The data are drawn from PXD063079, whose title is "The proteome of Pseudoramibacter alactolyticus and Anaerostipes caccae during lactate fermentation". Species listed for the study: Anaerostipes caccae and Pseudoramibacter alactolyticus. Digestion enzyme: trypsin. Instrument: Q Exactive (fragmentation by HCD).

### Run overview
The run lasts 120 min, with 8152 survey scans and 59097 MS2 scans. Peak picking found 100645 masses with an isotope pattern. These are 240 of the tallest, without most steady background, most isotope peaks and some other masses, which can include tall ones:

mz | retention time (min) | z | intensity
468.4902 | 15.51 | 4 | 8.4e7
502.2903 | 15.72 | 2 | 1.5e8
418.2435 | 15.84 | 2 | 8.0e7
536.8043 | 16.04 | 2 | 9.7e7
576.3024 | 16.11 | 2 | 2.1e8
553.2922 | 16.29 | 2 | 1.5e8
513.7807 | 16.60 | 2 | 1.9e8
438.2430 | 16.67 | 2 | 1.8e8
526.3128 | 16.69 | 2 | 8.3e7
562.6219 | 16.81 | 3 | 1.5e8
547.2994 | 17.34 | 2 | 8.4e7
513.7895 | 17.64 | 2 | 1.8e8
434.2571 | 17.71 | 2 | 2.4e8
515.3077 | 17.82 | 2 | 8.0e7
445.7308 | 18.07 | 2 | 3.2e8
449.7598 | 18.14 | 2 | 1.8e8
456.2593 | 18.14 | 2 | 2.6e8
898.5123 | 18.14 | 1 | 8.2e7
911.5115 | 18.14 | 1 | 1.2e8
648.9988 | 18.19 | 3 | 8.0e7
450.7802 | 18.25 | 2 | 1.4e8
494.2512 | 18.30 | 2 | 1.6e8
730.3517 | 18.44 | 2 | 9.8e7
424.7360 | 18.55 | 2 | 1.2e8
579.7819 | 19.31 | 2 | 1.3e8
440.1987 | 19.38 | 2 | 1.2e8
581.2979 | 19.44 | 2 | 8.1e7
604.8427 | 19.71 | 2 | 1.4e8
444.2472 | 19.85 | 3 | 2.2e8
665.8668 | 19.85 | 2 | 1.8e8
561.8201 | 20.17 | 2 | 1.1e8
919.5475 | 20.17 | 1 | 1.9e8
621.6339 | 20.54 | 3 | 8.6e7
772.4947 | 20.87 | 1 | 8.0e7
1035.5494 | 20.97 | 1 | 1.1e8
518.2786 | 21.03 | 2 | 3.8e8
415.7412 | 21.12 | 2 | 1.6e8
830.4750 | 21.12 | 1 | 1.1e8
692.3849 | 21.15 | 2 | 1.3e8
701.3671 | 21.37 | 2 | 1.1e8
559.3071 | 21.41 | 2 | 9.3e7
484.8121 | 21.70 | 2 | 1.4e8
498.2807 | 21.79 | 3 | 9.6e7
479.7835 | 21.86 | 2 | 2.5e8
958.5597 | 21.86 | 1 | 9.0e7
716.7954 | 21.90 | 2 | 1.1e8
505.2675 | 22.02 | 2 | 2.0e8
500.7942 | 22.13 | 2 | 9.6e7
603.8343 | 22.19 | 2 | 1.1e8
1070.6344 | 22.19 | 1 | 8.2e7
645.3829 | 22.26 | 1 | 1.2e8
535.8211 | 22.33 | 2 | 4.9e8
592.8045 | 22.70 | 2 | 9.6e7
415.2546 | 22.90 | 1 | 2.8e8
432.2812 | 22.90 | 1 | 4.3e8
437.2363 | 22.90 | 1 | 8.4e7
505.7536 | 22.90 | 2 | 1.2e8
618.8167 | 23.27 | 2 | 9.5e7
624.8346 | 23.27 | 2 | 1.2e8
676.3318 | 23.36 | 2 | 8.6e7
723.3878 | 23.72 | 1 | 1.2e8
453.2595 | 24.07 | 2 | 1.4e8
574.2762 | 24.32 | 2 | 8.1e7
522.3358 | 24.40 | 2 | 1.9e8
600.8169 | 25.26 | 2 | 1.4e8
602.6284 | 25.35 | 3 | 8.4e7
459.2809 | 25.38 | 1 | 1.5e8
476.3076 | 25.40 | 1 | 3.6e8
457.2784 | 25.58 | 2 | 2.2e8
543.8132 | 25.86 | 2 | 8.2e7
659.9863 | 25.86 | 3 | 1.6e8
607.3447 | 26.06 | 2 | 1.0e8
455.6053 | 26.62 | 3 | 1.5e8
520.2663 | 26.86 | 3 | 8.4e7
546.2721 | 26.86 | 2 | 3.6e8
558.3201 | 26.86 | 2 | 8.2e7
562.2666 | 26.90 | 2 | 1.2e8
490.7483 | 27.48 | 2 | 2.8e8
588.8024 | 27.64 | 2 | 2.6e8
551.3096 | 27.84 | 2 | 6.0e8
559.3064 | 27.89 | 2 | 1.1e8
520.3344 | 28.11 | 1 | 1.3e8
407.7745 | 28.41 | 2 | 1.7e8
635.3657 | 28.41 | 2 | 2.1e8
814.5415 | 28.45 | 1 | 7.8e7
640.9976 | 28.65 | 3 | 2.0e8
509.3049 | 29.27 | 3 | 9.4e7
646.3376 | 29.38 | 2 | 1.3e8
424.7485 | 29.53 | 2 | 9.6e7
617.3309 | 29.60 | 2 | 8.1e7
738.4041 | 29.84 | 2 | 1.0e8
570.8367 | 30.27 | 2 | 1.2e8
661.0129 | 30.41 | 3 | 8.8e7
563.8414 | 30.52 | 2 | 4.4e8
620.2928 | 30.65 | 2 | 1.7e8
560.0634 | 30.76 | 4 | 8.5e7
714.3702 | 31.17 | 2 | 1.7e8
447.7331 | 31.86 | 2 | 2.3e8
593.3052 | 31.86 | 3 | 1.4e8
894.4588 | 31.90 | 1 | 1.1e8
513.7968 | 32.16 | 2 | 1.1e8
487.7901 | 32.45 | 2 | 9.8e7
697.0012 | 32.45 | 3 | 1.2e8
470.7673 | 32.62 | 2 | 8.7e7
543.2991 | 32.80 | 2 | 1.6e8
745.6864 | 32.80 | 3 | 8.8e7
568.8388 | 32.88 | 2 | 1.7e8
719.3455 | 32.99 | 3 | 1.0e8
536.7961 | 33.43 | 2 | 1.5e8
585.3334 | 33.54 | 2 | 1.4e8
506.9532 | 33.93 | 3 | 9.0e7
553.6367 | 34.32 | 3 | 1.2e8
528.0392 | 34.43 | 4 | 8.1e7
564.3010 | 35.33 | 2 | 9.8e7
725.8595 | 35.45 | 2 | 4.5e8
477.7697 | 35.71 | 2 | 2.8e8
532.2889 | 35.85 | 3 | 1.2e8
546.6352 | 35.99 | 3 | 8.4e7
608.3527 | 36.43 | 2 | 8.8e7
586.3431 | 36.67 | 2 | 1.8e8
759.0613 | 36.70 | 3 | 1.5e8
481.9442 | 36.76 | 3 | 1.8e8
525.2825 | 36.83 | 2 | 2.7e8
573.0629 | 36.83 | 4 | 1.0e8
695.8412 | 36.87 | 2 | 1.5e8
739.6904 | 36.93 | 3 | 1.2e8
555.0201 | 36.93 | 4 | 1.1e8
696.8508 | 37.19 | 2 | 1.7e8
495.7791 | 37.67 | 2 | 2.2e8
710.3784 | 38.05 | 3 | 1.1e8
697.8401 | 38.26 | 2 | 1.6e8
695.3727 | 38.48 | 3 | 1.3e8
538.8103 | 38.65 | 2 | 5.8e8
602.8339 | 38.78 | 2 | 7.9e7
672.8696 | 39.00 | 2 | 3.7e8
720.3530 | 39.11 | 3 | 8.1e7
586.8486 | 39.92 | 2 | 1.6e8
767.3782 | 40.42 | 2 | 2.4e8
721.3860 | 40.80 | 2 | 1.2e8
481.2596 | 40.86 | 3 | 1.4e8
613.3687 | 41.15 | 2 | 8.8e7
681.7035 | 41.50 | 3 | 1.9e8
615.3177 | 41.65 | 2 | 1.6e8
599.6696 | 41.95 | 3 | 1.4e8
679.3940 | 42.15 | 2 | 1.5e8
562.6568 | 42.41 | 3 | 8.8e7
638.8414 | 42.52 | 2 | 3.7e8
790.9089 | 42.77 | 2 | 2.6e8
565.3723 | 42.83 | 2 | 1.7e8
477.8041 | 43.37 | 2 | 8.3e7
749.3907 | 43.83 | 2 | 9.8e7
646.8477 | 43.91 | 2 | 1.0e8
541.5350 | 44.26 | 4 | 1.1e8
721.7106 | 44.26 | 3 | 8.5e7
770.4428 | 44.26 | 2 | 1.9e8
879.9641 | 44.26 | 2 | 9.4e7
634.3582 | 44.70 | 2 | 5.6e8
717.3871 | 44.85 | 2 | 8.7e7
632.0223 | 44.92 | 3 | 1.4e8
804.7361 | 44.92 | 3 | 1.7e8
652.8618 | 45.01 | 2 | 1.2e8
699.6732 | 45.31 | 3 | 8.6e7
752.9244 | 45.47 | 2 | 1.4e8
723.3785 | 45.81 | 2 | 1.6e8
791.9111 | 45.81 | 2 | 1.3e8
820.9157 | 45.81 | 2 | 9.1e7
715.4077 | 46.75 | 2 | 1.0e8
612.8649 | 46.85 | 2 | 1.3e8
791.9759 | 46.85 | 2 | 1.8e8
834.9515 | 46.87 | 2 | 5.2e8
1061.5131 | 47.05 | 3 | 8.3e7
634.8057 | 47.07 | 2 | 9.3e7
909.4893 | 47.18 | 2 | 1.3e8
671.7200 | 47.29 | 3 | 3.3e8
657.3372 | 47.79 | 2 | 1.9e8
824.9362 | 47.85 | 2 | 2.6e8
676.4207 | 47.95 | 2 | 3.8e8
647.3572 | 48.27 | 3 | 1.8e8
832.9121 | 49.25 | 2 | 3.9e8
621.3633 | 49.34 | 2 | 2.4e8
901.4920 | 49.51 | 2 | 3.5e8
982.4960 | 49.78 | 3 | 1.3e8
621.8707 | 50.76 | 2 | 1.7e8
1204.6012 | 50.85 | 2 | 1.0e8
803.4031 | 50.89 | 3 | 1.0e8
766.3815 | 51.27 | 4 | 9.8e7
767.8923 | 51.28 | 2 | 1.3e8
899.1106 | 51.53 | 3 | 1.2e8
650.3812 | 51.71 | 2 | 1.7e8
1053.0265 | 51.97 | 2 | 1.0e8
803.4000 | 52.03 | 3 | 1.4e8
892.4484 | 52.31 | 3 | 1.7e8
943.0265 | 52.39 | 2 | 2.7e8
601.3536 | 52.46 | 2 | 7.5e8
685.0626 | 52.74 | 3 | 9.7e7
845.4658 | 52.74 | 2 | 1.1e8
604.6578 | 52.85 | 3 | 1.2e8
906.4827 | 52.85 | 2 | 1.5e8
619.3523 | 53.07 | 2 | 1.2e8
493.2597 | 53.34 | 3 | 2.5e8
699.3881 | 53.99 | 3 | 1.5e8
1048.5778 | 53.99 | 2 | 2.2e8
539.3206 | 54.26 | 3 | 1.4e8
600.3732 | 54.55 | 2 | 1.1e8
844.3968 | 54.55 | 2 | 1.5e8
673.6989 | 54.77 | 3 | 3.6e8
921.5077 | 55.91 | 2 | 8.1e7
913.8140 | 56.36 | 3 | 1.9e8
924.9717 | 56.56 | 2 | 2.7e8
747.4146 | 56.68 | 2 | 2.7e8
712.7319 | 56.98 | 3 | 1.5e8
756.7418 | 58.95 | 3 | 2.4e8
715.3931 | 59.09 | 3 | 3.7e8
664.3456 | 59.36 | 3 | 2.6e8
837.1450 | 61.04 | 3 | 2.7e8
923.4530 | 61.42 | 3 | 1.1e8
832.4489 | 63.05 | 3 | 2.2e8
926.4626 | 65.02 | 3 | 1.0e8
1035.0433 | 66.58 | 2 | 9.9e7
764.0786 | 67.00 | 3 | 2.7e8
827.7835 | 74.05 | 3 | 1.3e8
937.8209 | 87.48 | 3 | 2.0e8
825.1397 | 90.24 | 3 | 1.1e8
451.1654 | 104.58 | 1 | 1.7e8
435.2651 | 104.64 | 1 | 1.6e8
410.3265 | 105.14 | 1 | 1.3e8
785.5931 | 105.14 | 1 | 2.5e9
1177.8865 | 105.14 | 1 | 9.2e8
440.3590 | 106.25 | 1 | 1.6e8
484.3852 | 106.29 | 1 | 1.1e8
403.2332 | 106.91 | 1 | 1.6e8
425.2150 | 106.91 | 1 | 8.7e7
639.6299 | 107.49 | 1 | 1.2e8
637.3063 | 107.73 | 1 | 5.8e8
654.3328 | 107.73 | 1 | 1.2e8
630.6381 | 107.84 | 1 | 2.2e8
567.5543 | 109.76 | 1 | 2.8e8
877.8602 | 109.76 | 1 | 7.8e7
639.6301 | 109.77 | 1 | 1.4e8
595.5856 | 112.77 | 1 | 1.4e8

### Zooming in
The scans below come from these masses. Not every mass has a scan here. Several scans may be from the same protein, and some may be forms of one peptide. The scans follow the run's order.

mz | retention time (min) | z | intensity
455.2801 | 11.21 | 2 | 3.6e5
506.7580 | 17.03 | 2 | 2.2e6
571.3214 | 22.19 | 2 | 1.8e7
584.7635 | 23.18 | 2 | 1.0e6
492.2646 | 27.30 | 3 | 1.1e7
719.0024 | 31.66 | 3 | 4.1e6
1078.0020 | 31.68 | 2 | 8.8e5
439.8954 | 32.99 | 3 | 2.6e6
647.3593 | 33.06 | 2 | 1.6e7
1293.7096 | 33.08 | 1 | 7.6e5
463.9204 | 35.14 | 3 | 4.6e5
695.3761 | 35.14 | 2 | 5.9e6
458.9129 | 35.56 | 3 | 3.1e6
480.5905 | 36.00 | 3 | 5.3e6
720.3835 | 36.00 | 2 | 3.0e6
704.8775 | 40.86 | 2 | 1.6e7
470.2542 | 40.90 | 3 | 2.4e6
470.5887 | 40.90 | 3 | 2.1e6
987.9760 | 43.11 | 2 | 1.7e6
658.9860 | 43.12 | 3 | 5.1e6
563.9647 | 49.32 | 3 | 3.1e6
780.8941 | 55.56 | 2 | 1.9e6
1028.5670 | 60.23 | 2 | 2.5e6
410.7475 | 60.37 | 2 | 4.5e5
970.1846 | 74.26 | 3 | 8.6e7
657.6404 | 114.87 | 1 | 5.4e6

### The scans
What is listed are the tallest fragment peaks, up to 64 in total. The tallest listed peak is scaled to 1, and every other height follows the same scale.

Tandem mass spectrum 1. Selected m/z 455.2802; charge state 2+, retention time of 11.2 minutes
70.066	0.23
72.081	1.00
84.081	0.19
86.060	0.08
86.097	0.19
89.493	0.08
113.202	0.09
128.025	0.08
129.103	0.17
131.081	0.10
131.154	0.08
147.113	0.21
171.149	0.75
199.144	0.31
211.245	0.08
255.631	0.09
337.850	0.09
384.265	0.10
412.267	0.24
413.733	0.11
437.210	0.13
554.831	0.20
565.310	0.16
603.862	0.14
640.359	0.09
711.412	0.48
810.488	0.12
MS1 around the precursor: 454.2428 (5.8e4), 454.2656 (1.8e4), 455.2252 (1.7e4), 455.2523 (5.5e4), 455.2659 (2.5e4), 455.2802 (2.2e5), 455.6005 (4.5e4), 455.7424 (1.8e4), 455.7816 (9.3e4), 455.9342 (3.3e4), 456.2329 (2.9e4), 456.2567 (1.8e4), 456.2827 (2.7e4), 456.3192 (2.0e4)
Peptide candidates:
1. VVAIDHKK (98%)
Marked peaks:
ion	m/z
y1	147.113
y3	412.267
y6	711.412
y7	810.488
b2	199.144
y1-H2O	129.103
a2	171.149
immonium V	72.081
immonium K-NH3	84.081
immonium L/I	86.097

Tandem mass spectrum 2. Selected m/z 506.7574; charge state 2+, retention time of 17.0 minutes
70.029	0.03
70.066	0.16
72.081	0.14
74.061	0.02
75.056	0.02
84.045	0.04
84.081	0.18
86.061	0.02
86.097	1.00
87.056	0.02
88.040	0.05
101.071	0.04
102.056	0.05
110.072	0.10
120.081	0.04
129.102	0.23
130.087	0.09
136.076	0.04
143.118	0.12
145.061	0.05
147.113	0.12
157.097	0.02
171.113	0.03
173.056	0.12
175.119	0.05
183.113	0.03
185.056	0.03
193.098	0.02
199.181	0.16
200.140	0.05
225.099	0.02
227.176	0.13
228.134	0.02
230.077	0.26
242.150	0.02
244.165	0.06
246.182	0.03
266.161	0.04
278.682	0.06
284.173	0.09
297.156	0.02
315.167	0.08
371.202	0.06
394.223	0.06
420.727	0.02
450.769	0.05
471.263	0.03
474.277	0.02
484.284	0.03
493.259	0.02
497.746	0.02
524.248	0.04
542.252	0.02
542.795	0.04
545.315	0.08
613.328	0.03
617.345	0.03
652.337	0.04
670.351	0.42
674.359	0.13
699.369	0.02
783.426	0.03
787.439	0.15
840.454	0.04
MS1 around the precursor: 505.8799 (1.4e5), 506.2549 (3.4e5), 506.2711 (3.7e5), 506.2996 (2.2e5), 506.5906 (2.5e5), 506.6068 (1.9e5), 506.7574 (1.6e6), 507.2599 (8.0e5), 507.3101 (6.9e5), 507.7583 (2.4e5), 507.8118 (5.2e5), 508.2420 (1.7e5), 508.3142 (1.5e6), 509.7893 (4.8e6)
Peptide candidates:
1. DGGIGELSHK (99%)
Marked peaks:
ion	m/z
y1	147.113
y2	284.173
y3	371.202
y4	484.284
y5	613.328
y6	670.351
y7	783.426
y8	840.454
y8++	420.727
b2	173.056
b3	230.077
y1-H2O	129.102
y1-NH3	130.087
y2-H2O	266.161
y6-H2O	652.337
a1	88.040
a2	145.061
p-H2O++	497.746
int(GI-CO)	143.118
int(GI)	171.113
int(SH)	225.099
int(GGI)	228.134
immonium E-H2O	84.045
immonium K-NH3	84.081
immonium L/I	86.097
immonium E	102.056
immonium H	110.072
Probably mixed in: ILIEAGNKR (2+), giving y1 175.119, b2 227.176, y4 474.277, y5 545.315, y6 674.359, y7 787.439

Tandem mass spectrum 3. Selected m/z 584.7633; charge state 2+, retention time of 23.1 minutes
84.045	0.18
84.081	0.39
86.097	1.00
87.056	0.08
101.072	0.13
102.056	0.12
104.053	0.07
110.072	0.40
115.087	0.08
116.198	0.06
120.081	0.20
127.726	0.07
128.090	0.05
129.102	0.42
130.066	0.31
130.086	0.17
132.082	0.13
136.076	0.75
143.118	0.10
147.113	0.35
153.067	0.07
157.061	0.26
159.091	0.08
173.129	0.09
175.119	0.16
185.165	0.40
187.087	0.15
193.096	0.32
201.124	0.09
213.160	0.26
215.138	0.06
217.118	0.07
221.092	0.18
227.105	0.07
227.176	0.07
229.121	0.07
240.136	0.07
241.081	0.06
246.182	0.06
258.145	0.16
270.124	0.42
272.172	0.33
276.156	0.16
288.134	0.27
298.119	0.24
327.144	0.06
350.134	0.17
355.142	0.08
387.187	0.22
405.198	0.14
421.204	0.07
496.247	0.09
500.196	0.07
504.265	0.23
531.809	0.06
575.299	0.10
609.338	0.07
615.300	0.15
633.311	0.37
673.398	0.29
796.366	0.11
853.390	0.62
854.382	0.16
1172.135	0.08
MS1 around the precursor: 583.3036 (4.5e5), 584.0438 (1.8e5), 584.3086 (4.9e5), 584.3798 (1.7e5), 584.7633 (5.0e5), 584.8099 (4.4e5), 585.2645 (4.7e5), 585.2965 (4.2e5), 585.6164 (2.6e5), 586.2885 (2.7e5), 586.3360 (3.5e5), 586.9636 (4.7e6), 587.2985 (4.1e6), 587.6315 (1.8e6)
Peptide candidates:
1. EWGYEVEEK (99%)
Marked peaks:
ion	m/z
y1	147.113
y2	276.156
y3	405.198
y4	504.265
y5	633.311
y6	796.366
y7	853.390
y1-H2O	129.102
y1-NH3	130.086
y2-H2O	258.145
y3-H2O	387.187
y5-H2O	615.300
b2-H2O	298.119
b3-H2O	355.142
a1	102.056
a2	288.134
int(GYE)	350.134
immonium E-H2O	84.045
immonium K-NH3	84.081
immonium Y	136.076
immonium W	159.091

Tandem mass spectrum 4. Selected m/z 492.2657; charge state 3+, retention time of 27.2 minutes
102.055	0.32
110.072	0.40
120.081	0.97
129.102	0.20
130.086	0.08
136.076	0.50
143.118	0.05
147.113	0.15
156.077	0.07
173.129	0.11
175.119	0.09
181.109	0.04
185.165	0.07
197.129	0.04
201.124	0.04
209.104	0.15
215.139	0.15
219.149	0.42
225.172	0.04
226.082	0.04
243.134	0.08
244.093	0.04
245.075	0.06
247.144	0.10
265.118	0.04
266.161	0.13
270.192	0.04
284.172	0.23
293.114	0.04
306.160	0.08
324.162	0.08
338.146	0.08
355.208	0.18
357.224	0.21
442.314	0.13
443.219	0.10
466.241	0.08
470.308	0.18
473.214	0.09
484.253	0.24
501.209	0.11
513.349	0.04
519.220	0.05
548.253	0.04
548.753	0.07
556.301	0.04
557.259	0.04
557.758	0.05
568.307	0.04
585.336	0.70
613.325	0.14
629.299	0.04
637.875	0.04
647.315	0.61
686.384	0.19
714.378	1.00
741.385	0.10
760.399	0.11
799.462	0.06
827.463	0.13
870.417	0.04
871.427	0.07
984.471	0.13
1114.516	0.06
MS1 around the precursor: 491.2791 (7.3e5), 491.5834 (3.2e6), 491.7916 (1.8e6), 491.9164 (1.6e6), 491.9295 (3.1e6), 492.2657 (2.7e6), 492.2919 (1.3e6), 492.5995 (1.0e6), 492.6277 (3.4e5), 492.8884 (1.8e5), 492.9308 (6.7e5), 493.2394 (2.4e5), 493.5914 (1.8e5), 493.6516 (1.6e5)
Peptide candidates:
1. RISIDEIYEAHK with an M+1 precursor (99%)
Marked peaks:
ion	m/z
y1	147.113
y2	284.172
y3	355.208
y4	484.253
y5	647.315
y5++	324.162
y6	760.399
b2	270.192
b3	357.224
b4	470.308
b5	585.336
b6	714.378
b7	827.463
y1-H2O	129.102
y1-NH3	130.086
y2-H2O	266.161
y4-H2O	466.241
y5-H2O	629.299
y7-H2O	871.427
b5-NH3	568.307
a4	442.314
a6	686.384
a7	799.462
int(IS-CO)	173.129
int(AH-CO)	181.109
int(IS)	201.124
int(AH)	209.104
int(EI-CO)	215.139
int(EI)	243.134
int(DE)	245.075
int(YE-CO)	265.118
int(YE)	293.114
int(EAH)	338.146
int(YEAH)	501.209
immonium E	102.055
immonium H	110.072
immonium Y	136.076

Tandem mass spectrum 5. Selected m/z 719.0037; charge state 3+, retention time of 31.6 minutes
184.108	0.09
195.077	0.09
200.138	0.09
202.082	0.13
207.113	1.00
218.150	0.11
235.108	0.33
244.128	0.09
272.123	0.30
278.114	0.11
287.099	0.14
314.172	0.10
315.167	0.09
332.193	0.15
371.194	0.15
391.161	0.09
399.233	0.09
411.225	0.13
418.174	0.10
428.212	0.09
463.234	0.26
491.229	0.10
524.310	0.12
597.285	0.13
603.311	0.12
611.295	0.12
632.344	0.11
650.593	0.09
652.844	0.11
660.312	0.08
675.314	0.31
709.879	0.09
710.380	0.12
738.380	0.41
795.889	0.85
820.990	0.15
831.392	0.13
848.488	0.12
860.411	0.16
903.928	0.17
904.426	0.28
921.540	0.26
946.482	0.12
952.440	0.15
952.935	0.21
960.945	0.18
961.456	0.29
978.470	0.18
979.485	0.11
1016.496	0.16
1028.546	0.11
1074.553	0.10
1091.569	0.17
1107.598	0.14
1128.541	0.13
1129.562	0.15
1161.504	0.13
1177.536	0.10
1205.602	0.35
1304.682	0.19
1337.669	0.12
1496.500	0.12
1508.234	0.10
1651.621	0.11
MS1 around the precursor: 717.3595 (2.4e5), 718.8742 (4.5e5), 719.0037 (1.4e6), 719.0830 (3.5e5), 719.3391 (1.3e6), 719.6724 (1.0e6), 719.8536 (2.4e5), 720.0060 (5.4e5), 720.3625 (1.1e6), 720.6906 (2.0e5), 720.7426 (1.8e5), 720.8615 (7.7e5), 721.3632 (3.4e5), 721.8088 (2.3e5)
Peptide candidates:
1. AYNSEN[Deamidated]GNVNLFRPDMNAK (98%)
Marked peaks:
ion	m/z
y2	218.150
y3	332.193
y4	463.234
y6	675.314
y9	1091.569
y10	1205.602
y10++	603.311
y11	1304.682
y11++	652.844
y13++	738.380
y14++	795.889
y15++	860.411
y16++	903.928
y17++	960.945
b2	235.108
y2-H2O	200.138
y3-NH3	315.167
y8-NH3	961.456
y17-NH3++	952.440
b4-H2O	418.174
a2	207.113
int(NS)	202.082
int(YN)	278.114
int(N[Deamidated]GN)	287.099
y16++ M+1	904.426
y17-NH3++ M+1	952.935

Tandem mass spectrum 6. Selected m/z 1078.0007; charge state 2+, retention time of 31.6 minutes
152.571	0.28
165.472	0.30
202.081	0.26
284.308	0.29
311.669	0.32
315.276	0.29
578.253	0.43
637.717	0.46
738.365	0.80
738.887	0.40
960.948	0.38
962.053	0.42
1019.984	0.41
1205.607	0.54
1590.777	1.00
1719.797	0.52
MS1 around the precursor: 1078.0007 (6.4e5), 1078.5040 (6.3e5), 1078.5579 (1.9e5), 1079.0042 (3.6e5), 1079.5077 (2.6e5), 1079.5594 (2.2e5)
The same neutral mass as scan 5, in a different charge state and at about the same time. The peaks in common include scan 5's y10, y13++ and y17++.
Peptide candidates:
1. AYNSEN[Deamidated]GNVNLFRPDMNAK (85%)
2. anything else (15%)
Marked peaks:
ion	m/z
y5	578.253
y10	1205.607
y13++	738.365
y14	1590.777
y15	1719.797
y17++	960.948
int(NS)	202.081

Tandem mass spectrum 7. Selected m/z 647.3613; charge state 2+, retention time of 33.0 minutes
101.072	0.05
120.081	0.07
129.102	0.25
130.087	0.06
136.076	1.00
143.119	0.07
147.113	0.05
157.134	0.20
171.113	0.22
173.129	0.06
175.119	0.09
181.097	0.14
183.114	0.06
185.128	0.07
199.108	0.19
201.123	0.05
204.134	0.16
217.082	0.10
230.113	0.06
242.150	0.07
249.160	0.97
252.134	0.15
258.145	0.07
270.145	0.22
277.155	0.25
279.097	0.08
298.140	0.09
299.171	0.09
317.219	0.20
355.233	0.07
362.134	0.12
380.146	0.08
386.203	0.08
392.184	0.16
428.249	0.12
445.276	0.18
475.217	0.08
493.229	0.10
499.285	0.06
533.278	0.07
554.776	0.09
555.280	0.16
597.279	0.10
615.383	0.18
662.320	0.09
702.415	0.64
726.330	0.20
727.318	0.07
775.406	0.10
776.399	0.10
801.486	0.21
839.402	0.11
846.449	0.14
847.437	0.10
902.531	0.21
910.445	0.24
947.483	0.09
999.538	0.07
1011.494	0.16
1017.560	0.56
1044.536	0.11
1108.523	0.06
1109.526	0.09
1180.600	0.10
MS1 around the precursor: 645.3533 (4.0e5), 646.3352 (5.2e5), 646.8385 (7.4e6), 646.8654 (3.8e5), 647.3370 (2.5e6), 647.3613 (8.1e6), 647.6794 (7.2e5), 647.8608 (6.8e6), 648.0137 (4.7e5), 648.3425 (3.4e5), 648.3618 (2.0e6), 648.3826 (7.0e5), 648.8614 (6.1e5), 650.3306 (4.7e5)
Peptide candidates:
1. LYDTVSGIQLGK (90%)
Marked peaks:
ion	m/z
y1	147.113
y2	204.134
y3	317.219
y4	445.276
y6	615.383
y7	702.415
y8	801.486
y9	902.531
y10	1017.560
b2	277.155
b3	392.184
b4	493.229
y1-H2O	129.102
y1-NH3	130.087
y4-NH3	428.249
y10-H2O	999.538
b4-H2O	475.217
a2	249.160
int(GI-CO)	143.119
int(GI)	171.113
int(TV-CO)	173.129
int(TV-H2O)	183.114
int(TV)	201.123
int(DT)	217.082
int(IQ)	242.150
int(SGI)	258.145
int(YD)	279.097
int(GIQ)	299.171
int(IQL)	355.233
int(YDT-H2O)	362.134
int(YDT)	380.146
int(SGIQ)	386.203
immonium Q	101.072
immonium Y	136.076
Probably mixed in: AIPTAIEFM[Oxidation]QR (2+), giving y1 175.119, b2 185.128, y4 597.279, y5 726.330, y7 910.445, y8 1011.494

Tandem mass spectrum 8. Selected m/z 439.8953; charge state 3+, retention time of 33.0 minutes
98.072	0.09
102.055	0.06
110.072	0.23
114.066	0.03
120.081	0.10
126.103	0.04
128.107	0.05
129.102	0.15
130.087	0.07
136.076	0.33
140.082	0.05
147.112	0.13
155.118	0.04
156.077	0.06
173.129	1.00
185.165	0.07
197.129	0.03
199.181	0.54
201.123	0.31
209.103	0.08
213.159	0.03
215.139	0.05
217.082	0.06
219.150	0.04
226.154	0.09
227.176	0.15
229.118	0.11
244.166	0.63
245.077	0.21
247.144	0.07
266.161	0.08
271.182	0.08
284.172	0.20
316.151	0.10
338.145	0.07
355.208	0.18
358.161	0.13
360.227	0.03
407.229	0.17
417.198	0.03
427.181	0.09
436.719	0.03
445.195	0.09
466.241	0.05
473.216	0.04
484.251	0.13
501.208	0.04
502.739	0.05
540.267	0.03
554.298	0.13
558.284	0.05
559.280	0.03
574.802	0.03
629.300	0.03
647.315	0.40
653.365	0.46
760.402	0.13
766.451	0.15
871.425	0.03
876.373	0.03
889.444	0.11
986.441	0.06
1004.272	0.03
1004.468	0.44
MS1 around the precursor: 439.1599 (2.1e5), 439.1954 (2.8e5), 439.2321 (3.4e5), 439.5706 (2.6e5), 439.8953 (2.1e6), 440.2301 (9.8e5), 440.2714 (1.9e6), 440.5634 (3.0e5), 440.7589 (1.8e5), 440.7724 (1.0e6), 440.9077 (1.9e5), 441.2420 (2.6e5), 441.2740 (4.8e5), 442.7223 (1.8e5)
Peptide candidates:
1. ISIDEIYEAHK (99%)
Marked peaks:
ion	m/z
y1	147.112
y2	284.172
y3	355.208
y4	484.251
y5	647.315
y6	760.402
y7	889.444
y8	1004.468
y8++	502.739
y9++	559.280
b2	201.123
y1-H2O	129.102
y1-NH3	130.087
y2-H2O	266.161
y4-H2O	466.241
y5-H2O	629.300
y7-H2O	871.425
b5-H2O	540.267
a2	173.129
int(AH)	209.103
int(DE-CO)	217.082
int(ID)	229.118
int(DE)	245.077
int(SID)	316.151
int(EAH)	338.145
int(IDE)	358.161
int(SIDE)	445.195
int(YEAH)	501.208
immonium E	102.055
immonium H	110.072
immonium Y	136.076
Probably mixed in: IIVFYPK (2+), giving b2 227.176, y2 244.166, y3 407.229, y4 554.298, y5 653.365, y6 766.451

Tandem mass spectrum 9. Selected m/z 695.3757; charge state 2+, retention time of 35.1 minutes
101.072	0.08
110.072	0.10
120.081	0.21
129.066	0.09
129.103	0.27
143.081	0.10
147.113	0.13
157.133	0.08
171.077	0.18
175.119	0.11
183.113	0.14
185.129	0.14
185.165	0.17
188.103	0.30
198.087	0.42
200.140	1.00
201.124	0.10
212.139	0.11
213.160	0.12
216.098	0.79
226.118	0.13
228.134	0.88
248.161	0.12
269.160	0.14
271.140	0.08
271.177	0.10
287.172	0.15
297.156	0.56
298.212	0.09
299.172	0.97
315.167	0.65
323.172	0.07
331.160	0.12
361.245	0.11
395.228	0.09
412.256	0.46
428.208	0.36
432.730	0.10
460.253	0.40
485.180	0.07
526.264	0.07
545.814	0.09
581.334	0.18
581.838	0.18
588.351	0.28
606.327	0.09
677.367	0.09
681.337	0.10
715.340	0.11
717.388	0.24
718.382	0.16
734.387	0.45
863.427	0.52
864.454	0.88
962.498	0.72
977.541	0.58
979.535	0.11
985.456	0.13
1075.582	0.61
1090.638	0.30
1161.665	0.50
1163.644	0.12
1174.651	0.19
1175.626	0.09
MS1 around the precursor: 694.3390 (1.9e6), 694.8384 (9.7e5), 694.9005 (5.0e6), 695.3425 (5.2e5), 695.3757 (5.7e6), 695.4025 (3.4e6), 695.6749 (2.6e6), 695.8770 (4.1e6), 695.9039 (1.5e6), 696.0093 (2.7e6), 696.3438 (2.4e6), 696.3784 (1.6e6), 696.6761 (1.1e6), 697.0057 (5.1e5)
Peptide candidates:
1. NTVIVEGANMLTK (99%)
Marked peaks:
ion	m/z
y1	147.113
y2	248.161
y3	361.245
y5	606.327
y6	677.367
y7	734.387
y8	863.427
y9	962.498
y10	1075.582
y11	1174.651
b2	216.098
b3	315.167
y1-H2O	129.103
b2-H2O	198.087
b3-H2O	297.156
a2	188.103
a3	287.172
Probably mixed in: NIALIFEKPSTR (2+), giving y1 175.119, b2 228.134, b3 299.172, b4 412.256, y4 460.253, y5 588.351, y6 717.388, y7 864.454, y8 977.541, y10 1161.665

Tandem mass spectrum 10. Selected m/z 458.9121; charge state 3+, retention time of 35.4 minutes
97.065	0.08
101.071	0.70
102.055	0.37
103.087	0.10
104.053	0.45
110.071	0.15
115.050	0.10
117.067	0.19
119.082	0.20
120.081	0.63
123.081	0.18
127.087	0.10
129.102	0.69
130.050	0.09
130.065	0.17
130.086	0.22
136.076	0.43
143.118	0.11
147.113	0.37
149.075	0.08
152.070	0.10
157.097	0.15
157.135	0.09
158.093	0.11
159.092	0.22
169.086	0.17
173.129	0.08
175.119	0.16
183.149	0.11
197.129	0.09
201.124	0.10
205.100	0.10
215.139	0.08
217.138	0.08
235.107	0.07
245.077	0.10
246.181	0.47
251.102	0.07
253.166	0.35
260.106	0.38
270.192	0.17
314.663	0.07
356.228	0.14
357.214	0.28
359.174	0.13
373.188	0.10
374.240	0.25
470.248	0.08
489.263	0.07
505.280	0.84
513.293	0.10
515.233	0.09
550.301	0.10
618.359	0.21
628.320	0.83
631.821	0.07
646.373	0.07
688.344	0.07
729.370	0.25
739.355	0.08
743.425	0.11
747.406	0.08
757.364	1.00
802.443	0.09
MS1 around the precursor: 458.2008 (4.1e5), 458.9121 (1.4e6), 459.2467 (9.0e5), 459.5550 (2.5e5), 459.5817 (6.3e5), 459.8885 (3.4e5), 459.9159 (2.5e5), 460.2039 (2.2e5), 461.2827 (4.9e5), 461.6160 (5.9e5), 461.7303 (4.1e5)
Peptide candidates:
1. LRWGDEIMQVK (99%)
Marked peaks:
ion	m/z
y1	147.113
y2	246.181
y3	374.240
y4	505.280
y5	618.359
y6	747.406
b2	270.192
b4	513.293
b5	628.320
b5++	314.663
b6	757.364
y1-H2O	129.102
y1-NH3	130.086
y3-H2O	356.228
y3-NH3	357.214
b2-NH3	253.166
b2-NH3++	127.087
b6-H2O	739.355
a6	729.370
int(DE)	245.077
int(MQ)	260.106
int(MQV)	359.174
int(IMQ)	373.188
int(RWGD)	515.233
immonium Q	101.071
immonium E	102.055
immonium M	104.053
immonium W	159.092

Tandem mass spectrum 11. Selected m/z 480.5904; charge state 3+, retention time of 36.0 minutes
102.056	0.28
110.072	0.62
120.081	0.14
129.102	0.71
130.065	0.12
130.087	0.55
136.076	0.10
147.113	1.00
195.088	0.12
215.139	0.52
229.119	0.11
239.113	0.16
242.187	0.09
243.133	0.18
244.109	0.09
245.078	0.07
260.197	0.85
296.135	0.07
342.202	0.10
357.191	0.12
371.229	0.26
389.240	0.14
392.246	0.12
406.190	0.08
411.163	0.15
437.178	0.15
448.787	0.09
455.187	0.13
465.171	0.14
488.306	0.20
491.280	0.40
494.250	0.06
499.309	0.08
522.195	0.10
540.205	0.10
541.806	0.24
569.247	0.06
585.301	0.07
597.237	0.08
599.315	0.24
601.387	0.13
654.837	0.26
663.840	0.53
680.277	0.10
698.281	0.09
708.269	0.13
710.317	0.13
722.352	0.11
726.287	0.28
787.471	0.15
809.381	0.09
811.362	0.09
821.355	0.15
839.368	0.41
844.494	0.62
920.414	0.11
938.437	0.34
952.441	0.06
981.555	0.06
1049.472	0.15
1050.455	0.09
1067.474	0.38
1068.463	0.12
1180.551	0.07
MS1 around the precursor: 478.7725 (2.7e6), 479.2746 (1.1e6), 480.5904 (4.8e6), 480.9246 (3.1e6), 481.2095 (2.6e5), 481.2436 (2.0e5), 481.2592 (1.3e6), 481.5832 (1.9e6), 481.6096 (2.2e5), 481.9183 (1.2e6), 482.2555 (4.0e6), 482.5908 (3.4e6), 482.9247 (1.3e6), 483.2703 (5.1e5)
Peptide candidates:
1. IEDTHGWIVEIK (99%)
Marked peaks:
ion	m/z
y1	147.113
y2	260.197
y3	389.240
y4	488.306
y5	601.387
y6	787.471
y7	844.494
y8	981.555
y8++	491.280
y9++	541.806
y10++	599.315
y11++	663.840
b2	243.133
b7	839.368
b8	952.441
b10	1180.551
y1-H2O	129.102
y1-NH3	130.087
y2-H2O	242.187
y3-H2O	371.229
y11-H2O++	654.837
b7-H2O	821.355
a2	215.139
int(HG)	195.088
int(VE)	229.119
int(TH)	239.113
int(GW)	244.109
int(ED)	245.078
int(THG)	296.135
int(IVE)	342.202
int(GWI)	357.191
int(DTHG)	411.163
int(HGWI)	494.250
immonium E	102.056
immonium H	110.072

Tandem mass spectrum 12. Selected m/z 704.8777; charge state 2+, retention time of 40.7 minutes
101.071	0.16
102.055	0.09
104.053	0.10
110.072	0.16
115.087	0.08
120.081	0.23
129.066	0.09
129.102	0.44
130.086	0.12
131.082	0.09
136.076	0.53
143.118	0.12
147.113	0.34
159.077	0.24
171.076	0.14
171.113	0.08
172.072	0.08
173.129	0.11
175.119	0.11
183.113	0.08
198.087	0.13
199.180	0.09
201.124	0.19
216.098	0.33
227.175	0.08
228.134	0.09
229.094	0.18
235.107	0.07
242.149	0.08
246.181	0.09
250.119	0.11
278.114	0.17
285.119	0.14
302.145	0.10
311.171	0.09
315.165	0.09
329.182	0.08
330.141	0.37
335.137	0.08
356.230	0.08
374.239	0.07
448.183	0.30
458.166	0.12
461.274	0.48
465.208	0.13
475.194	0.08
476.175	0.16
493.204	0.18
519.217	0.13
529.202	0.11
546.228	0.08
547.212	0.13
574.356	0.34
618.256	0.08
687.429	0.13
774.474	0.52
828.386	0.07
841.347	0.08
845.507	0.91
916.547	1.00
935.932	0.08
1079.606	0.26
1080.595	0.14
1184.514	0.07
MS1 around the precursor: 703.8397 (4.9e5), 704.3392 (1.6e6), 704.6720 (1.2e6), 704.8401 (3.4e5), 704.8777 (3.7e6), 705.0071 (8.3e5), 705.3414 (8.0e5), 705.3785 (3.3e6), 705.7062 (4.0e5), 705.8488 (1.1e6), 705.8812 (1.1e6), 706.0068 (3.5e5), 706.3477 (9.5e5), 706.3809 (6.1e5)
Peptide candidates:
1. TGGNYAASILSQVK (99%)
Marked peaks:
ion	m/z
y1	147.113
y2	246.181
y3	374.239
y4	461.274
y5	574.356
y7	774.474
y8	845.507
y9	916.547
y10	1079.606
b2	159.077
b3	216.098
b4	330.141
b5	493.204
y1-H2O	129.102
y1-NH3	130.086
y3-H2O	356.230
b3-H2O	198.087
b5-H2O	475.194
b5-NH3	476.175
b6-H2O	546.228
b6-NH3	547.212
b7-NH3	618.256
a2	131.082
a4	302.145
a5	465.208
int(GN)	172.072
int(SI-CO)	173.129
int(SI-H2O)	183.113
int(IL-CO)	199.180
int(SI)	201.124
int(IL)	227.175
int(QV)	228.134
int(GGN)	229.094
int(YA)	235.107
int(NY-CO)	250.119
int(NY)	278.114
int(LSQ-H2O)	311.171
int(SQV)	315.165
int(LSQ)	329.182
int(GNY)	335.137
immonium Q	101.071
immonium Y	136.076

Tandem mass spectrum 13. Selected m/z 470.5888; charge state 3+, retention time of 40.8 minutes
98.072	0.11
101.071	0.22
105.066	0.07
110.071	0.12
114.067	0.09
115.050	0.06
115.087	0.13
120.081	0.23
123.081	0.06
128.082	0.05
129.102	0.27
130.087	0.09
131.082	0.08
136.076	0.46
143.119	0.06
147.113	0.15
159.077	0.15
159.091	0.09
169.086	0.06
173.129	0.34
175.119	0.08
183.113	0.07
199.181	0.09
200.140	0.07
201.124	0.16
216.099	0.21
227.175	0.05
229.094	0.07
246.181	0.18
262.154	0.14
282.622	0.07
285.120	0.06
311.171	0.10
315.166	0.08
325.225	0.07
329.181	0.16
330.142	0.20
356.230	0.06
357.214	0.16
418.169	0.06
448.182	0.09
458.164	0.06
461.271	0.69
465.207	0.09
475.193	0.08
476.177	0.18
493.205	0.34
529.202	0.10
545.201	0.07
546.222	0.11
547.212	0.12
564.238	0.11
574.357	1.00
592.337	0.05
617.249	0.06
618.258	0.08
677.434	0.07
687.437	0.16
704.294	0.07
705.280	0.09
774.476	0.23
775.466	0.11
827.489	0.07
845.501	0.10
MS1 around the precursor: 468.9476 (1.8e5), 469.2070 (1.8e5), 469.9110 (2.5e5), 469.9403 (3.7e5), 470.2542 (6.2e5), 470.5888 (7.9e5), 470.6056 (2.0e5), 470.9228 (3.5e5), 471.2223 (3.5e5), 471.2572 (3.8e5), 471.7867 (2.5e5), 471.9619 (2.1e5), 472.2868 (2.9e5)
Peptide candidates:
1. TGGNYAASILSQVK with an M+1 precursor (99%)
Marked peaks:
ion	m/z
y1	147.113
y2	246.181
y4	461.271
y5	574.357
y6	687.437
y7	774.476
y8	845.501
b2	159.077
b3	216.099
b4	330.142
b5	493.205
b6	564.238
y1-H2O	129.102
y1-NH3	130.087
y3-H2O	356.230
y3-NH3	357.214
y8-H2O	827.489
b5-H2O	475.193
b5-NH3	476.177
b6-NH3	547.212
b7-NH3	618.258
b8-H2O	704.294
b8-NH3	705.280
a2	131.082
a5	465.207
int(GG)	115.050
int(SI-CO)	173.129
int(SI-H2O)	183.113
int(IL-CO)	199.181
int(SI)	201.124
int(IL)	227.175
int(GGN)	229.094
int(LSQ-H2O)	311.171
int(SQV)	315.166
int(LSQ)	329.181
immonium Q	101.071
immonium Y	136.076

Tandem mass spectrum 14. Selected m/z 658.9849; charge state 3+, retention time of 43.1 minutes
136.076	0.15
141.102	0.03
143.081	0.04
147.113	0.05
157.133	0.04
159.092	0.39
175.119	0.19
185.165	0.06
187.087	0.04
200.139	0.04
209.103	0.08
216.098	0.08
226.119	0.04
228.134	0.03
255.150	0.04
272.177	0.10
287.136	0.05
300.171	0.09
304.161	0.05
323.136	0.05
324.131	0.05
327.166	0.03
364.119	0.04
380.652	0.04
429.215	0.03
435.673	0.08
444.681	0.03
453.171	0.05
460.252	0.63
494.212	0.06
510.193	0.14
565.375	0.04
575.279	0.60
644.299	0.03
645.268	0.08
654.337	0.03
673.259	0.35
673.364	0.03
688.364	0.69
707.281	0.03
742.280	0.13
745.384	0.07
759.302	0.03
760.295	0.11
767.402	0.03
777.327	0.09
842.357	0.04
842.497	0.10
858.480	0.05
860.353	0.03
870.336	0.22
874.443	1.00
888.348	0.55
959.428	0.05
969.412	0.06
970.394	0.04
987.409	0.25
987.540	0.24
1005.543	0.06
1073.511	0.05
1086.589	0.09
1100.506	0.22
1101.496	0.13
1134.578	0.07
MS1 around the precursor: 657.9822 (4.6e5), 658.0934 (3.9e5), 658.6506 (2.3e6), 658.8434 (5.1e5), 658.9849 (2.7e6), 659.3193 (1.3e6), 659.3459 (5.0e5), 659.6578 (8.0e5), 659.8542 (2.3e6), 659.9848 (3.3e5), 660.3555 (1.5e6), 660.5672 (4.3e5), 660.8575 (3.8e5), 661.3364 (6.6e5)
Peptide candidates:
1. AHDEGYSQVLWLDGVER with an M+1 precursor (99%)
Marked peaks:
ion	m/z
y1	175.119
y2	304.161
y4	460.252
y5	575.279
y6	688.364
y7	874.443
y9	1086.589
b2	209.103
b3	324.131
b4	453.171
b5	510.193
b6	673.259
b7	760.295
b7++	380.652
b8	888.348
b8++	444.681
b9	987.409
b9++	494.212
b10	1100.506
y2-NH3	287.136
y7-NH3++	429.215
b7-H2O	742.280
b8-H2O	870.336
b8-H2O++	435.673
b9-H2O	969.412
b9-NH3	970.394
a6	645.268
a8	860.353
a9	959.428
int(QV-CO)	200.139
int(SQ)	216.098
int(QV)	228.134
int(LW-CO)	272.177
int(LW)	300.171
immonium Y	136.076
immonium W	159.092

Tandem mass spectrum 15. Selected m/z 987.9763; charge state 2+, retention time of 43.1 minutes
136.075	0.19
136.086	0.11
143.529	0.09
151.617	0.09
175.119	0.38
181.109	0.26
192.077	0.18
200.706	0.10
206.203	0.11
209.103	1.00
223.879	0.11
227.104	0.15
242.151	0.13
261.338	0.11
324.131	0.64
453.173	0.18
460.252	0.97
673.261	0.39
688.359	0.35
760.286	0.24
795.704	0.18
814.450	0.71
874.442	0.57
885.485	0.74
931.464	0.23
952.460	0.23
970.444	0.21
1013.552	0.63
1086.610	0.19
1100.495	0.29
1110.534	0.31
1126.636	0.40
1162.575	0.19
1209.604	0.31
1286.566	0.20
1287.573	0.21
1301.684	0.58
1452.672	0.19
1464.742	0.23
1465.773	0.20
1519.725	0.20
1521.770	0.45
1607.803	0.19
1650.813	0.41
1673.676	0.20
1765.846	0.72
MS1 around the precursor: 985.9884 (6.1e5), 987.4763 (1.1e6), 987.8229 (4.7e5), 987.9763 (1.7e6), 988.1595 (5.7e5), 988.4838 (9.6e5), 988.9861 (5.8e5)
Peptide candidates:
1. AHDEGYSQVLWLDGVER with an M+1 precursor (99%)
Marked peaks:
ion	m/z
y1	175.119
y4	460.252
y6	688.359
y7	874.442
y11	1301.684
y12	1464.742
y13	1521.770
y14	1650.813
y15	1765.846
b2	209.103
b3	324.131
b4	453.173
b6	673.261
b7	760.286
b10	1100.495
b11	1286.566
a2	181.109
immonium Y	136.075
b11 M+1	1287.573

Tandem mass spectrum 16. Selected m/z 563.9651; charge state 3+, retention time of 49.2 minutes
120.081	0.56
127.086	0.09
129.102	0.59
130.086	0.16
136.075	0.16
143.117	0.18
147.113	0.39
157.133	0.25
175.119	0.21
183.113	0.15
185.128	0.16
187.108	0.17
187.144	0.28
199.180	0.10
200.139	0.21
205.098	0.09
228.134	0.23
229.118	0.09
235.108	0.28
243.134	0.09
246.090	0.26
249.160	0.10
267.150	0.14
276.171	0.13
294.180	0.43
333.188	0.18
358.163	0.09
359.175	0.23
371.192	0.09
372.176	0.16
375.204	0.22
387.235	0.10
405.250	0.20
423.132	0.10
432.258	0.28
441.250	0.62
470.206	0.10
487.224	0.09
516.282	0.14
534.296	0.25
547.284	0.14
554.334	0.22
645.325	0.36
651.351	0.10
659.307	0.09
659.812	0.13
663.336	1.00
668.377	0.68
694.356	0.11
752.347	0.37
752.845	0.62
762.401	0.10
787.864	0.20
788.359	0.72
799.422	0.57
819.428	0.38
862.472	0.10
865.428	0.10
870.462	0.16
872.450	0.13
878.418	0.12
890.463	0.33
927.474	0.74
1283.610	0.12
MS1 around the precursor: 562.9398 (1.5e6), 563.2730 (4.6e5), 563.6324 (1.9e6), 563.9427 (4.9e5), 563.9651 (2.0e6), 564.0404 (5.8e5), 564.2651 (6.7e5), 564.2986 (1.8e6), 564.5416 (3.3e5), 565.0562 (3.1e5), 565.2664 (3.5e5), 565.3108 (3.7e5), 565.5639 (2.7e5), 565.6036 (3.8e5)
Peptide candidates:
1. KYIEEVGAMNIFFK with an M+1 precursor (99%)
Marked peaks:
ion	m/z
y1	147.113
y2	294.180
y3	441.250
y4	554.334
y5	668.377
y6	799.422
y7	870.462
y8	927.474
b3	405.250
b4	534.296
b5	663.336
b6	762.401
b7	819.428
b8	890.463
y1-H2O	129.102
y1-NH3	130.086
y2-H2O	276.171
y5-NH3	651.351
b3-H2O	387.235
b4-H2O	516.282
b5-H2O	645.325
b8-H2O	872.450
a8	862.472
int(NI-CO)	200.139
int(NI)	228.134
int(EV)	229.118
int(IE)	243.134
int(MN)	246.090
int(EEV)	358.163
int(MNI)	359.175
int(IEE)	372.176
int(NIF)	375.204
immonium F	120.081
immonium Y	136.075

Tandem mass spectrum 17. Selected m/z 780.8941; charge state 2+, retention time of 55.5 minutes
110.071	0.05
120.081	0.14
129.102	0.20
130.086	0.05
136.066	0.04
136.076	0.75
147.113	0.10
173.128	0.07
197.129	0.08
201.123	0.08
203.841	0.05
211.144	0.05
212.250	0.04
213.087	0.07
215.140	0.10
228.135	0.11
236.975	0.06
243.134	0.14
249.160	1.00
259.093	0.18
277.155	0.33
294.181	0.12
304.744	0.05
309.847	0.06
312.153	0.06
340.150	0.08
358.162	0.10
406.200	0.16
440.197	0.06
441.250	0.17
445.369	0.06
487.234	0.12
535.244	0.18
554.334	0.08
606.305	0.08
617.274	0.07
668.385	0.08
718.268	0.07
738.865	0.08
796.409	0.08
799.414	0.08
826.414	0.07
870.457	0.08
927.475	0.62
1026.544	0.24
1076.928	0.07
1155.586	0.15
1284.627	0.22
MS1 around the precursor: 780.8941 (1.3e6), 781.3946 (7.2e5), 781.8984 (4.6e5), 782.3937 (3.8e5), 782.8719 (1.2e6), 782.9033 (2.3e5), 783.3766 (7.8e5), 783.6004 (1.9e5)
Peptide candidates:
1. YIEEVGAMNIFFK (99%)
Marked peaks:
ion	m/z
y1	147.113
y2	294.181
y3	441.250
y4	554.334
y5	668.385
y6	799.414
y7	870.457
y8	927.475
y9	1026.544
y10	1155.586
y11	1284.627
b2	277.155
b3	406.200
b4	535.244
y1-H2O	129.102
y1-NH3	130.086
a2	249.160
int(IE-CO)	215.140
int(NI)	228.135
int(IE)	243.134
int(EE)	259.093
int(EEV-H2O)	340.150
int(EEV)	358.162
immonium F	120.081
immonium Y	136.076

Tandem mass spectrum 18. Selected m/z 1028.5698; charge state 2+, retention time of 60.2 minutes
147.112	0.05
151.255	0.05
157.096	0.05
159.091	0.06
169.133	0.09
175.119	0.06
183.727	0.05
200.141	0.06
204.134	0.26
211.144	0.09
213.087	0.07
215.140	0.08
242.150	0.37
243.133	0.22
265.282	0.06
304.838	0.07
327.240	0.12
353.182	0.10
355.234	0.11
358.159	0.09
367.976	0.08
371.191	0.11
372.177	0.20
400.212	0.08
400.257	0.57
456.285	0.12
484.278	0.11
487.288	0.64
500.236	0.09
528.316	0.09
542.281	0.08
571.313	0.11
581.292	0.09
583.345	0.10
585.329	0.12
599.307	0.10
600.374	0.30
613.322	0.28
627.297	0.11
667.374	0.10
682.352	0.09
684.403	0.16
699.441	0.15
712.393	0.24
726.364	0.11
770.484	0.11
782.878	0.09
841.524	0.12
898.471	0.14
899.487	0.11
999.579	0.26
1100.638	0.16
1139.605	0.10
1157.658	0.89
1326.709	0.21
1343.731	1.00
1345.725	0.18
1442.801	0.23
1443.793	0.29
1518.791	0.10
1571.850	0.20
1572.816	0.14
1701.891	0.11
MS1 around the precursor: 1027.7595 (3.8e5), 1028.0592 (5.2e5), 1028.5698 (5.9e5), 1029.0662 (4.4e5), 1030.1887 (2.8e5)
Peptide candidates:
1. AGILEEVWGTGTAAVISPVGK with an M+1 precursor (99%)
Marked peaks:
ion	m/z
y1	147.112
y2	204.134
y4	400.257
y5	487.288
y6	600.374
y7	699.441
y8	770.484
y9	841.524
y11	999.579
y12	1100.638
y13	1157.658
y14	1343.731
y15	1442.801
y16	1571.850
b3	242.150
b4	355.234
b5	484.278
b6	613.322
b7	712.393
b8	898.471
y6-NH3	583.345
y14-NH3	1326.709
a4	327.240
a5	456.285
a6	585.329
int(VG)	157.096
int(LE-CO)	215.140
int(LE)	243.133
int(EEV)	358.159
int(LEE)	372.177
immonium W	159.091
y15 M+1	1443.793

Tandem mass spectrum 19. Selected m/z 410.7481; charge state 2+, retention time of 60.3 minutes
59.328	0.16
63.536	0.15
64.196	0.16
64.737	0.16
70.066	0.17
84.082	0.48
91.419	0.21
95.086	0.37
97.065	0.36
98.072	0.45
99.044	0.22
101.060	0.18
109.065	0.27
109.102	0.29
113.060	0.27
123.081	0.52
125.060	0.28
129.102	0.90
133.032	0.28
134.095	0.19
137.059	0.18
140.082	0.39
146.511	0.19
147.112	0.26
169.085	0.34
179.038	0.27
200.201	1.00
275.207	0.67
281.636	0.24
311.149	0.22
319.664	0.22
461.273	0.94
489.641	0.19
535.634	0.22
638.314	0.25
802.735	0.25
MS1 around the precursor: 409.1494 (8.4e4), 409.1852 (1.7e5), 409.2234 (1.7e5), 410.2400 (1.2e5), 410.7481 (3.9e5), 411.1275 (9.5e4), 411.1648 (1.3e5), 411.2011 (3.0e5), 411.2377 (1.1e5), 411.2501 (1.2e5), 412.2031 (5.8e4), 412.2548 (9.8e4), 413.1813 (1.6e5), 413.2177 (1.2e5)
Peptide candidates: no reliable match

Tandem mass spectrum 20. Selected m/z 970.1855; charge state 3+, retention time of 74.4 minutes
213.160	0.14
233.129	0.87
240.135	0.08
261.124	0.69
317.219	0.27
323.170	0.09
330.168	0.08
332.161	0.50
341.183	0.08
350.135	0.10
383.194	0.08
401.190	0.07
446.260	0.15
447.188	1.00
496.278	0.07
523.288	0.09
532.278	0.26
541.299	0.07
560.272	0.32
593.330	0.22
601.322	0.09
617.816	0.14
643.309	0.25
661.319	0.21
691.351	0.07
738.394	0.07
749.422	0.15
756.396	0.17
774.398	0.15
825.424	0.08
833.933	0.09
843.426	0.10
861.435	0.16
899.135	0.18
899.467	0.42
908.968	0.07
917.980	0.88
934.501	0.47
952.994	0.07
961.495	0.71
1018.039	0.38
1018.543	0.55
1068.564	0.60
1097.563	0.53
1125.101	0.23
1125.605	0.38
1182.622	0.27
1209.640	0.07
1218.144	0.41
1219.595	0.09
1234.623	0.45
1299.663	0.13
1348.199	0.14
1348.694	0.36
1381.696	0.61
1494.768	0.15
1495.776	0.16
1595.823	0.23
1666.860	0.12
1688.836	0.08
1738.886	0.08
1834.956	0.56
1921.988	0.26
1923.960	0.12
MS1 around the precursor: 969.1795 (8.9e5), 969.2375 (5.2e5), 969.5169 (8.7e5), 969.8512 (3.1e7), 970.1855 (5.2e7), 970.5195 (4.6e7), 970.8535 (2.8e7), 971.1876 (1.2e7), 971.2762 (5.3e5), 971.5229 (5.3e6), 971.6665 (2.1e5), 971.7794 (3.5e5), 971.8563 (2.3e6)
Peptide candidates:
1. IVPYADLTLSPAATIFHYGQGVFEGLK with an M+1 precursor (99%)
Marked peaks:
ion	m/z
y3	317.219
y4	446.260
y5	593.330
y7	749.422
y9	934.501
y10	1097.563
y11	1234.623
y11++	617.816
y12	1381.696
y12++	691.351
y13	1494.768
y14	1595.823
y15	1666.860
y15++	833.933
y17	1834.956
y17++	917.980
y18	1921.988
y18++	961.495
y19++	1018.039
y20++	1068.564
y21++	1125.101
y22++	1182.622
y23++	1218.144
y24++	1299.663
y25++	1348.199
y25+++	899.135
b2	213.160
y15-NH3++	825.424
y17-H2O++	908.968
y18-NH3++	952.994
int(PY-CO)	233.129
int(PAA)	240.135
int(PY)	261.124
int(DLT)	330.168
int(PYA)	332.161
int(PAAT)	341.183
int(YAD)	350.135
int(PYAD)	447.188
int(PYADL)	560.272
int(PYADLT)	661.319
y25+++ M+1	899.467
y19++ M+1	1018.543
y21++ M+1	1125.605
y25++ M+1	1348.694
y13 M+1	1495.776

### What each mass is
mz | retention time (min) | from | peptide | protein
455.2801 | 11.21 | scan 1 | VVAIDHKK | rplX
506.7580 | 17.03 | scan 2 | DGGIGELSHK | ilvE
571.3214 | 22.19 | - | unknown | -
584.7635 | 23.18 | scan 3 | EWGYEVEEK | ilvE
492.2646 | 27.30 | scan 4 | RISIDEIYEAHK with an M+1 precursor | ilvE
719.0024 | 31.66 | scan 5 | AYNSEN[Deamidated]GNVNLFRPDMNAK | ilvE
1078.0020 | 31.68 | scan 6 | AYNSEN[Deamidated]GNVNLFRPDMNAK | ilvE
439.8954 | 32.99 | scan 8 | ISIDEIYEAHK | ilvE
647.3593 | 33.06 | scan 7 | LYDTVSGIQLGK | ilvE
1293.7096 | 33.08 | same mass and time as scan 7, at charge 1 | LYDTVSGIQLGK | ilvE
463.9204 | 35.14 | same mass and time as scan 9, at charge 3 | NTVIVEGANMLTK | rplX
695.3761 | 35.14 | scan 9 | NTVIVEGANMLTK | rplX
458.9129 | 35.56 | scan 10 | LRWGDEIMQVK | ilvE
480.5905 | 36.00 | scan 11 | IEDTHGWIVEIK | ilvE
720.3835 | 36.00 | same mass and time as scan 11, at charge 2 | IEDTHGWIVEIK | ilvE
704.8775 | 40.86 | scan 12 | TGGNYAASILSQVK | ilvE
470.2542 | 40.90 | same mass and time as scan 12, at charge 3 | TGGNYAASILSQVK | ilvE
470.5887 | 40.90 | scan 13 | TGGNYAASILSQVK with an M+1 precursor | ilvE
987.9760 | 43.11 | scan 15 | AHDEGYSQVLWLDGVER with an M+1 precursor | ilvE
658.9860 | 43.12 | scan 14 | AHDEGYSQVLWLDGVER with an M+1 precursor | ilvE
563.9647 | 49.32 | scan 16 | KYIEEVGAMNIFFK with an M+1 precursor | ilvE
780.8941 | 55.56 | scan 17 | YIEEVGAMNIFFK | ilvE
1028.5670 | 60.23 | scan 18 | AGILEEVWGTGTAAVISPVGK with an M+1 precursor | ilvE
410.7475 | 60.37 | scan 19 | unknown | -
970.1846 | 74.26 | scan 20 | IVPYADLTLSPAATIFHYGQGVFEGLK with an M+1 precursor | ilvE
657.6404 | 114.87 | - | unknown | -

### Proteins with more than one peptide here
- Scans 1 and 9: 2 peptides of Large ribosomal subunit protein uL24 (rplX, B0MGU8, Anaerostipes caccae). These scans cover residues 26-46 of its 103 residues.
- Scans 2, 3, 4, 5, 6, 7, 8, 10, 11, 12, 13, 14, 15, 16, 17, 18 and 20: 14 peptides of Branched-chain-amino-acid aminotransferase (ilvE, B0M927, Anaerostipes caccae). These scans cover residues 48-93, 197-241 and 270-356 of its 356 residues.